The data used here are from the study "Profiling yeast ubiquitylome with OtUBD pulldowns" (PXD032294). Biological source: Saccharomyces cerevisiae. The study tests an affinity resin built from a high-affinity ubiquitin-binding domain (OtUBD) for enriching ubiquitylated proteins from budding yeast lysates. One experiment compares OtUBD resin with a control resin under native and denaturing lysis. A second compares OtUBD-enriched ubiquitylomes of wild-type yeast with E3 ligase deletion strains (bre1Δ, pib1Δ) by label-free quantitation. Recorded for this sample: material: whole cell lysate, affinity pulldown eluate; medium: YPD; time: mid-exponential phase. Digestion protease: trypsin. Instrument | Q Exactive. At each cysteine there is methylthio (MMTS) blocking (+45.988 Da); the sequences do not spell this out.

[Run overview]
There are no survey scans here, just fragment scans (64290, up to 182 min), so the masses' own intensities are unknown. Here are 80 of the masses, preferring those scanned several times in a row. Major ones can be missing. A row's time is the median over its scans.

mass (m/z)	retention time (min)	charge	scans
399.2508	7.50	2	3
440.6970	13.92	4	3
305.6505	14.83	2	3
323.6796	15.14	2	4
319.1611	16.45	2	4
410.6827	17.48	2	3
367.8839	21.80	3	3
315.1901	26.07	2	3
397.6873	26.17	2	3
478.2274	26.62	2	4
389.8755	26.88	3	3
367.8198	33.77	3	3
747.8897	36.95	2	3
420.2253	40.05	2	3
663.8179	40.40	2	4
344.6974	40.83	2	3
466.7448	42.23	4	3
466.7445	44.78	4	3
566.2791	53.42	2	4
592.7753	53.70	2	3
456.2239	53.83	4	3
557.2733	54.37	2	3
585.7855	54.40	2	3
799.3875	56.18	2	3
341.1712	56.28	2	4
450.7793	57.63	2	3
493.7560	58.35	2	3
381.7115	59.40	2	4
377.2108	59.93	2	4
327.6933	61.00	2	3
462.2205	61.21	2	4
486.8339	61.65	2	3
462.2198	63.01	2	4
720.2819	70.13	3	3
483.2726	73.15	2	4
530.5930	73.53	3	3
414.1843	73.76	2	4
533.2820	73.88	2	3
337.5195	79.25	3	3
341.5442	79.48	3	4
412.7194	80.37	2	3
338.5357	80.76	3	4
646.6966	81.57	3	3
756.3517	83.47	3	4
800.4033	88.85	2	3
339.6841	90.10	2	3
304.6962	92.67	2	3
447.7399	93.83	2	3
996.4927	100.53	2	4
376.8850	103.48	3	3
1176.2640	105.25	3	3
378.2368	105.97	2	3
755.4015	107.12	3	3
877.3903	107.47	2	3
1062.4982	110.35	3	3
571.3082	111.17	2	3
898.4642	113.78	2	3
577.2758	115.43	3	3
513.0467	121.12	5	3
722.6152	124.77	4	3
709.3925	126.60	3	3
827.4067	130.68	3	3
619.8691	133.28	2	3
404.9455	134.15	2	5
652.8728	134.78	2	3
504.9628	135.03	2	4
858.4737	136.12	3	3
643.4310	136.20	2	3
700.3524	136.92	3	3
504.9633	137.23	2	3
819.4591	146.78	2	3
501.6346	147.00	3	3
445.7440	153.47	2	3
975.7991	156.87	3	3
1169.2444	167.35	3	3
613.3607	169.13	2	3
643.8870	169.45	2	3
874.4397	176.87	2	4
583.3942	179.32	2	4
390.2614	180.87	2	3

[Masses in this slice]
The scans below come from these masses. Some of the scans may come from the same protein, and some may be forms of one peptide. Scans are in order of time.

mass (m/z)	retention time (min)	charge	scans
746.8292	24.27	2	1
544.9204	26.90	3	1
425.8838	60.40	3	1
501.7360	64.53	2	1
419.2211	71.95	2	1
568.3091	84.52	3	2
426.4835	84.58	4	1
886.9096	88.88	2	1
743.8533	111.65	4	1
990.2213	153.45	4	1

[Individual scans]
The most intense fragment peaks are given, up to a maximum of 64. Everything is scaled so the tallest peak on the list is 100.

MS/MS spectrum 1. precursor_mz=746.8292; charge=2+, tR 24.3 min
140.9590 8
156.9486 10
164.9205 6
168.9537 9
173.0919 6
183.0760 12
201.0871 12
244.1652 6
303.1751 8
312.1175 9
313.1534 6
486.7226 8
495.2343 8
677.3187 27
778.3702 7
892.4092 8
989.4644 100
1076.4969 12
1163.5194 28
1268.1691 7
Best candidate: EAESSPNTGSTEQR 99%
From: Myosin tail region-interacting protein MTI1 (BBC1, P47068)
Fragment assignments:
140.9590 8 ?
156.9486 10 ?
164.9205 6 ?
168.9537 9 ?
173.0919 6 a2
183.0760 12 b2-H2O
201.0871 12 b2
244.1652 6 ?
303.1751 8 y2
312.1175 9 b3-H2O
313.1534 6 ?
486.7226 8 y9-NH3(2+)
495.2343 8 y9(2+)
677.3187 27 y6
778.3702 7 y7
892.4092 8 y8
989.4644 100 y9
1076.4969 12 y10
1163.5194 28 y11
1268.1691 7 ?

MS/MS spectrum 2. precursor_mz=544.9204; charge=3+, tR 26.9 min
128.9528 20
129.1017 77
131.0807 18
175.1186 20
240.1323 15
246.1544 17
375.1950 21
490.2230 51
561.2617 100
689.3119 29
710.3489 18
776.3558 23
Best candidate: ENQKVEESQADEAR 99%
From: Myosin tail region-interacting protein MTI1 (BBC1, P47068)
Fragment assignments:
128.9528 20 ?
129.1017 77 ?
131.0807 18 ?
175.1186 20 y1
240.1323 15 ?
246.1544 17 y2
375.1950 21 y3
490.2230 51 y4
561.2617 100 y5
689.3119 29 y6
710.3489 18 b6-H2O
776.3558 23 y7

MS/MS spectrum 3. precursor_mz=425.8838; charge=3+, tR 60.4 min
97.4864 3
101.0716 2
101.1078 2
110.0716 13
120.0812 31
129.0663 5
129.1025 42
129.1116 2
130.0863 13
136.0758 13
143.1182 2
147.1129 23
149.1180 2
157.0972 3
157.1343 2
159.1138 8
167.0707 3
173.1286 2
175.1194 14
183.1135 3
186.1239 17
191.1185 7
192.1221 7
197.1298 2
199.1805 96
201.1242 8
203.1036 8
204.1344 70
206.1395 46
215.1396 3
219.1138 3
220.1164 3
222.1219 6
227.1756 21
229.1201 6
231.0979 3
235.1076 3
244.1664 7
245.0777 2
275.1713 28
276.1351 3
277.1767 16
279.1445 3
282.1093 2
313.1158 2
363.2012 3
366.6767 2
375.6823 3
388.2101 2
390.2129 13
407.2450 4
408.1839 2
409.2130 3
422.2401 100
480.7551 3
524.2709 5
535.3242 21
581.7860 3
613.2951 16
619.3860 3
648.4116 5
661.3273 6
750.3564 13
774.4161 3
Best candidate: LDSPLHSYSTR 90%
From: Bud site selection protein 3 (BUD3, P25558)
Fragment assignments:
97.4864 3 ?
101.0716 2 ?
101.1078 2 ?
110.0716 13 Imm-H
120.0812 31 ?
129.0663 5 ?
129.1025 42 ?
129.1116 2 ?
130.0863 13 ?
136.0758 13 Imm-Y
143.1182 2 ?
147.1129 23 ?
149.1180 2 ?
157.0972 3 ?
157.1343 2 ?
159.1138 8 ?
167.0707 3 ?
173.1286 2 ?
175.1194 14 y1
183.1135 3 ?
186.1239 17 ?
191.1185 7 ?
192.1221 7 ?
197.1298 2 ?
199.1805 96 ?
201.1242 8 a2
203.1036 8 ?
204.1344 70 ?
206.1395 46 ?
215.1396 3 ?
219.1138 3 ?
220.1164 3 ?
222.1219 6 ?
227.1756 21 ?
229.1201 6 b2
231.0979 3 ?
235.1076 3 ?
244.1664 7 ?
245.0777 2 ?
275.1713 28 ?
276.1351 3 ?
277.1767 16 ?
279.1445 3 ?
282.1093 2 ?
313.1158 2 ?
363.2012 3 y3
366.6767 2 y6-H2O(2+)
375.6823 3 y6(2+)
388.2101 2 ?
390.2129 13 ?
407.2450 4 ?
408.1839 2 ?
409.2130 3 ?
422.2401 100 ?
480.7551 3 y8(2+)
524.2709 5 y9(2+)
535.3242 21 ?
581.7860 3 y10(2+)
613.2951 16 y5
619.3860 3 ?
648.4116 5 ?
661.3273 6 ?
750.3564 13 y6
774.4161 3 ?

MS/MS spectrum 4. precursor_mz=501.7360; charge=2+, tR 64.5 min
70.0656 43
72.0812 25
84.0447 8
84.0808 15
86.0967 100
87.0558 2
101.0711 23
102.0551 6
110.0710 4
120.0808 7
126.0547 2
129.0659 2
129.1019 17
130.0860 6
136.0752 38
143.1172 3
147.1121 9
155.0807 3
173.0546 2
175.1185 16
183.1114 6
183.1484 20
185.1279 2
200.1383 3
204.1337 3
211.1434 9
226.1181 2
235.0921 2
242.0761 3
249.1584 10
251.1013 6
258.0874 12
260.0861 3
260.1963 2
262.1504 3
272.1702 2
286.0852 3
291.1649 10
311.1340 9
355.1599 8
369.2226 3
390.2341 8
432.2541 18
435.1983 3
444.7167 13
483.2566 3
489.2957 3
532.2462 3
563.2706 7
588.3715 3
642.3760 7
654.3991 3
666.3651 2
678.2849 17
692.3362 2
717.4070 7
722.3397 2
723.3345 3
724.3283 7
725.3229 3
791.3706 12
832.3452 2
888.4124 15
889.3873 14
Best candidate: (-17.03)-QAQEMGLSR 85%; else something unlisted 15%
From: Nuclear protein localization protein 4 (NPL4, P33755)
Fragment assignments:
70.0656 43 ?
72.0812 25 ?
84.0447 8 a1
84.0808 15 ?
86.0967 100 Imm-L/I
87.0558 2 ?
101.0711 23 Imm-Q
102.0551 6 Imm-E
110.0710 4 ?
120.0808 7 ?
126.0547 2 ?
129.0659 2 ?
129.1019 17 ?
130.0860 6 ?
136.0752 38 ?
143.1172 3 ?
147.1121 9 ?
155.0807 3 a2
173.0546 2 ?
175.1185 16 y1
183.1114 6 ?
183.1484 20 ?
185.1279 2 ?
200.1383 3 ?
204.1337 3 ?
211.1434 9 ?
226.1181 2 ?
235.0921 2 ?
242.0761 3 ?
249.1584 10 ?
251.1013 6 ?
258.0874 12 ?
260.0861 3 ?
260.1963 2 ?
262.1504 3 y2
272.1702 2 ?
286.0852 3 ?
291.1649 10 ?
311.1340 9 b3
355.1599 8 ?
369.2226 3 ?
390.2341 8 ?
432.2541 18 y4
435.1983 3 ?
444.7167 13 ?
483.2566 3 ?
489.2957 3 ?
532.2462 3 ?
563.2706 7 ?
588.3715 3 ?
642.3760 7 ?
654.3991 3 ?
666.3651 2 ?
678.2849 17 ?
692.3362 2 y6
717.4070 7 ?
722.3397 2 ?
723.3345 3 ?
724.3283 7 ?
725.3229 3 ?
791.3706 12 ?
832.3452 2 ?
888.4124 15 ?
889.3873 14 ?

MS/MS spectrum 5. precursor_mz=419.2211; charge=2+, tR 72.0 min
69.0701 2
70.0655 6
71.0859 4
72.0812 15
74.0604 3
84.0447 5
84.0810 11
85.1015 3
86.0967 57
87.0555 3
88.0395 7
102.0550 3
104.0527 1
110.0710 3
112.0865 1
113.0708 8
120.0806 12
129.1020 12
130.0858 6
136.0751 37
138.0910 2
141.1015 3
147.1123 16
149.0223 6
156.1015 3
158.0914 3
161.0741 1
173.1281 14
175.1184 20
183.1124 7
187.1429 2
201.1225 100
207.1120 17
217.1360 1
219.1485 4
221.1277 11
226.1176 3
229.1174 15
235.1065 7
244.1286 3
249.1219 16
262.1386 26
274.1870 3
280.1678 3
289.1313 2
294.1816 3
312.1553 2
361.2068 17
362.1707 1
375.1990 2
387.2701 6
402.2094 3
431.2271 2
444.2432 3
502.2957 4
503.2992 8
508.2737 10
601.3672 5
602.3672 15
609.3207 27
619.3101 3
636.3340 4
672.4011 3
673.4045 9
Best candidate: DLTFVDK 98%
From: Protein TED1 (TED1, P40533)
Fragment assignments:
69.0701 2 ?
70.0655 6 ?
71.0859 4 ?
72.0812 15 Imm-V
74.0604 3 Imm-T
84.0447 5 ?
84.0810 11 Imm-K-NH3
85.1015 3 ?
86.0967 57 Imm-L/I
87.0555 3 ?
88.0395 7 a1
102.0550 3 ?
104.0527 1 ?
110.0710 3 ?
112.0865 1 ?
113.0708 8 ?
120.0806 12 Imm-F
129.1020 12 y1-H2O
130.0858 6 y1-NH3
136.0751 37 ?
138.0910 2 ?
141.1015 3 ?
147.1123 16 y1
149.0223 6 ?
156.1015 3 ?
158.0914 3 ?
161.0741 1 ?
173.1281 14 ?
175.1184 20 ?
183.1124 7 ?
187.1429 2 ?
201.1225 100 a2
207.1120 17 ?
217.1360 1 ?
219.1485 4 ?
221.1277 11 int. TF-CO
226.1176 3 ?
229.1174 15 b2
235.1065 7 ?
244.1286 3 y2-H2O
249.1219 16 int. TF
262.1386 26 y2
274.1870 3 ?
280.1678 3 ?
289.1313 2 ?
294.1816 3 ?
312.1553 2 b3-H2O
361.2068 17 y3
362.1707 1 int. FVD
375.1990 2 ?
387.2701 6 ?
402.2094 3 ?
431.2271 2 ?
444.2432 3 ?
502.2957 4 ?
503.2992 8 ?
508.2737 10 y4
601.3672 5 ?
602.3672 15 ?
609.3207 27 y5
619.3101 3 ?
636.3340 4 ?
672.4011 3 ?
673.4045 9 ?
Probable second peptide in the scan: YAVDLVR, 2+, precursor 418.24. Ions: y1 175.1184, b2 235.1065, y2 274.1870, y3 387.2701, y4 502.2957, y5 601.3672, y6 672.4011

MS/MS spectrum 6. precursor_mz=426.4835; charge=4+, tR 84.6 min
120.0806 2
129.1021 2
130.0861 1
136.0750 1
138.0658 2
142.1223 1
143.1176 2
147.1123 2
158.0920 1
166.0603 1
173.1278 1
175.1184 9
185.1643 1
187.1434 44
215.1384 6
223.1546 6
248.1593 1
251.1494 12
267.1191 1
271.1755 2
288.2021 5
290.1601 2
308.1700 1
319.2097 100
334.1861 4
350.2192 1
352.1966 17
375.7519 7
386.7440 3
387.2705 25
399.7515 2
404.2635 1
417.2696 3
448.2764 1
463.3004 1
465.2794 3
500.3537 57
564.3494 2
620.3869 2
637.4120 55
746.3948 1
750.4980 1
Best candidate: IGSEVYHNLK(+114.04)SLTK 30%; else something unlisted 70%
From: Enolase 2 (ENO2, P00925) (or a close relative), if the peptide is right
Fragment assignments:
120.0806 2 ?
129.1021 2 y1-H2O
130.0861 1 y1-NH3
136.0750 1 Imm-Y
138.0658 2 ?
142.1223 1 ?
143.1176 2 a2
147.1123 2 y1
158.0920 1 ?
166.0603 1 ?
173.1278 1 ?
175.1184 9 ?
185.1643 1 ?
187.1434 44 ?
215.1384 6 ?
223.1546 6 ?
248.1593 1 y2
251.1494 12 ?
267.1191 1 ?
271.1755 2 ?
288.2021 5 ?
290.1601 2 ?
308.1700 1 ?
319.2097 100 ?
334.1861 4 ?
350.2192 1 ?
352.1966 17 ?
375.7519 7 ?
386.7440 3 ?
387.2705 25 ?
399.7515 2 ?
404.2635 1 ?
417.2696 3 ?
448.2764 1 y4
463.3004 1 ?
465.2794 3 ?
500.3537 57 ?
564.3494 2 ?
620.3869 2 ?
637.4120 55 ?
746.3948 1 ?
750.4980 1 ?

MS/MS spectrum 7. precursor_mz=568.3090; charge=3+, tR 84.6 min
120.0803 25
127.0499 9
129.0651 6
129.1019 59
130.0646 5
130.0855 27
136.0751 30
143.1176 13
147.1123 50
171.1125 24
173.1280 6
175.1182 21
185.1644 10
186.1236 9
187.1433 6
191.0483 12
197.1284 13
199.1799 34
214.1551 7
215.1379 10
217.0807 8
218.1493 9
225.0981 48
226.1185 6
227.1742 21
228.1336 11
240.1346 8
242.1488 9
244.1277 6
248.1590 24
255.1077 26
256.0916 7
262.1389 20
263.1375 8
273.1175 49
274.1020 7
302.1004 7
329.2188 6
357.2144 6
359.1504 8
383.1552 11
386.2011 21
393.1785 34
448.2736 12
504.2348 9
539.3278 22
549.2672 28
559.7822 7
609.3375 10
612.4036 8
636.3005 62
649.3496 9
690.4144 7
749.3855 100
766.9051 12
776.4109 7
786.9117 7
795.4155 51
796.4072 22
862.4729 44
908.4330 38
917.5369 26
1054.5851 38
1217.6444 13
Best candidate: IGSEVYHNLK(+114.04)SLTK 90%
From: Enolase 2 (ENO2, P00925) (or a close relative)
Fragment assignments:
120.0803 25 ?
127.0499 9 ?
129.0651 6 ?
129.1019 59 y1-H2O
130.0646 5 ?
130.0855 27 y1-NH3
136.0751 30 Imm-Y
143.1176 13 a2
147.1123 50 y1
171.1125 24 b2
173.1280 6 ?
175.1182 21 ?
185.1644 10 ?
186.1236 9 ?
187.1433 6 ?
191.0483 12 ?
197.1284 13 ?
199.1799 34 ?
214.1551 7 ?
215.1379 10 ?
217.0807 8 ?
218.1493 9 ?
225.0981 48 ?
226.1185 6 ?
227.1742 21 ?
228.1336 11 ?
240.1346 8 b3-H2O
242.1488 9 ?
244.1277 6 ?
248.1590 24 y2
255.1077 26 ?
256.0916 7 int. GSE-H2O
262.1389 20 ?
263.1375 8 ?
273.1175 49 ?
274.1020 7 int. GSE
302.1004 7 ?
329.2188 6 ?
357.2144 6 ?
359.1504 8 ?
383.1552 11 ?
386.2011 21 ?
393.1785 34 ?
448.2736 12 y4
504.2348 9 ?
539.3278 22 ?
549.2672 28 ?
559.7822 7 ?
609.3375 10 y9(2+)
612.4036 8 ?
636.3005 62 ?
649.3496 9 ?
690.4144 7 y5
749.3855 100 ?
766.9051 12 y12(2+)
776.4109 7 ?
786.9117 7 y13-NH3(2+)
795.4155 51 y13(2+)
796.4072 22 ?
862.4729 44 ?
908.4330 38 ?
917.5369 26 y7
1054.5851 38 y8
1217.6444 13 y9

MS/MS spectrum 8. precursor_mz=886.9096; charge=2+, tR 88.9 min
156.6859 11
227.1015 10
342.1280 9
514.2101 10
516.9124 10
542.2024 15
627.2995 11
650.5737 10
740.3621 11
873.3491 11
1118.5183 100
Best candidate: APEDELPTESDDDLVK 60%; else something unlisted 40%
From: Bud site selection protein 3 (BUD3, P25558), if the peptide is right
Fragment assignments:
156.6859 11 ?
227.1015 10 int. PE
342.1280 9 int. PED
514.2101 10 ?
516.9124 10 ?
542.2024 15 b5
627.2995 11 ?
650.5737 10 ?
740.3621 11 ?
873.3491 11 ?
1118.5183 100 y10

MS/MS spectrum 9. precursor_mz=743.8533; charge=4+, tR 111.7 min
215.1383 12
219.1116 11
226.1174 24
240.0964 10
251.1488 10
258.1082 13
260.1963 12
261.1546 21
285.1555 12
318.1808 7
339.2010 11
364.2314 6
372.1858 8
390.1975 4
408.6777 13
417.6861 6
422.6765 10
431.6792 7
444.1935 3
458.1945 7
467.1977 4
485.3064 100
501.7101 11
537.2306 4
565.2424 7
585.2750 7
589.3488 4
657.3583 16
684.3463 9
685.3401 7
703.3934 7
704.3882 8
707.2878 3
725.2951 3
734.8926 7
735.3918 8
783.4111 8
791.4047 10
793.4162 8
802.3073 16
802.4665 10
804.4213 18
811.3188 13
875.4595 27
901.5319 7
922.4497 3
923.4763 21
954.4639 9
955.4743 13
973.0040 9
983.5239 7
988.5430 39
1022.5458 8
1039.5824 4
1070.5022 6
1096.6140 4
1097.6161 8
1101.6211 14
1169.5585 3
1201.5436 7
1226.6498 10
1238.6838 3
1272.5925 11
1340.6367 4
Best candidate: EQWHGSHASAGNDEDIHILAFGDPQIK 99%
From: Protein TED1 (TED1, P40533)
Fragment assignments:
215.1383 12 ?
219.1116 11 int. AF
226.1174 24 int. PQ
240.0964 10 b2-H2O
251.1488 10 int. IH
258.1082 13 b2
260.1963 12 y2
261.1546 21 ?
285.1555 12 ?
318.1808 7 ?
339.2010 11 int. PQI
364.2314 6 int. IHI
372.1858 8 ?
390.1975 4 ?
408.6777 13 ?
417.6861 6 ?
422.6765 10 b7-H2O(2+)
431.6792 7 b7(2+)
444.1935 3 b3
458.1945 7 b8-H2O(2+)
467.1977 4 b8(2+)
485.3064 100 y4
501.7101 11 b9-H2O(2+)
537.2306 4 b10-H2O(2+)
565.2424 7 ?
585.2750 7 ?
589.3488 4 ?
657.3583 16 y6
684.3463 9 ?
685.3401 7 ?
703.3934 7 ?
704.3882 8 ?
707.2878 3 b6-H2O
725.2951 3 b6
734.8926 7 ?
735.3918 8 ?
783.4111 8 ?
791.4047 10 ?
793.4162 8 ?
802.3073 16 b15-H2O(2+)
802.4665 10 ?
804.4213 18 y7
811.3188 13 b15(2+)
875.4595 27 y8
901.5319 7 ?
922.4497 3 ?
923.4763 21 ?
954.4639 9 ?
955.4743 13 ?
973.0040 9 ?
983.5239 7 ?
988.5430 39 y9
1022.5458 8 ?
1039.5824 4 ?
1070.5022 6 ?
1096.6140 4 ?
1097.6161 8 ?
1101.6211 14 y10
1169.5585 3 ?
1201.5436 7 ?
1226.6498 10 ?
1238.6838 3 y11
1272.5925 11 ?
1340.6367 4 ?

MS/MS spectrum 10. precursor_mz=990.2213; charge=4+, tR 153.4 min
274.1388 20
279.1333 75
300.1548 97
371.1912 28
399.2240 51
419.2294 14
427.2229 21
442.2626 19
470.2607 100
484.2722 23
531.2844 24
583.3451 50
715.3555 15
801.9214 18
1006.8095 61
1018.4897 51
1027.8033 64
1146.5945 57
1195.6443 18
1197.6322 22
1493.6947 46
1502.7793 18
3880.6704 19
Best candidate: AVVEAIYEPPQHDEQDGLTM(+15.99)DVEQVKNEMLQIDR picked at isotope +2 60%; else AVVEAIYEPPQHDEQ(+0.98)DGLTM(+15.99)DVEQVKNEMLQIDR picked at isotope +1 10%; else AVVEAIYEPPQHDEQDGLTM(+15.99)DVEQ(+0.98)VKNEMLQIDR picked at isotope +1 10%; else AVVEAIYEPPQ(+0.98)HDEQDGLTM(+15.99)DVEQVKNEMLQIDR picked at isotope +1 5%; else something unlisted 15%
From: Nuclear protein localization protein 4 (NPL4, P33755)
Fragment assignments, assuming the first:
274.1388 20 ?
279.1333 75 ?
300.1548 97 int. VEA
371.1912 28 ?
399.2240 51 b4
419.2294 14 ?
427.2229 21 ?
442.2626 19 a5
470.2607 100 b5
484.2722 23 ?
531.2844 24 y4
583.3451 50 b6
715.3555 15 ?
801.9214 18 ?
1006.8095 61 ?
1018.4897 51 y8
1027.8033 64 y26(3+)
1146.5945 57 y9
1195.6443 18 ?
1197.6322 22 b11
1493.6947 46 ?
1502.7793 18 y12
3880.6704 19 ?

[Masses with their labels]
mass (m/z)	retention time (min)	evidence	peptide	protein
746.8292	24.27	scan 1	EAESSPNTGSTEQR	BBC1
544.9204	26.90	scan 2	ENQKVEESQADEAR	BBC1
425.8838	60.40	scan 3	LDSPLHSYSTR	BUD3
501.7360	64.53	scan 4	(-17.03)-QAQEMGLSR	NPL4
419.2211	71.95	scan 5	DLTFVDK	TED1
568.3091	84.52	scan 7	IGSEVYHNLK(+114.04)SLTK	ENO2 (or a close relative)
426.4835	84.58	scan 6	IGSEVYHNLK(+114.04)SLTK (only a guess)	ENO2 (or a close relative), if the peptide is right
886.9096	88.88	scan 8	APEDELPTESDDDLVK (uncertain)	BUD3, if the peptide is right
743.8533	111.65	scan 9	EQWHGSHASAGNDEDIHILAFGDPQIK	TED1
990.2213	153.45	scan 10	AVVEAIYEPPQHDEQDGLTM(+15.99)DVEQVKNEMLQIDR picked at isotope +2 (uncertain)	NPL4

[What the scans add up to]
- Scans 1 and 2: 2 peptides of Myosin tail region-interacting protein MTI1 (BBC1, P47068). These scans cover residues 74-87 and 367-380 of its 1157 residues.
- Scans 4 and 10: 2 peptides of Nuclear protein localization protein 4 (NPL4, P33755). These scans cover residues 279-321 of its 580 residues.
- Scans 5 and 9: 2 peptides of Protein TED1 (TED1, P40533). These scans cover residues 49-55 and 65-91 of its 473 residues.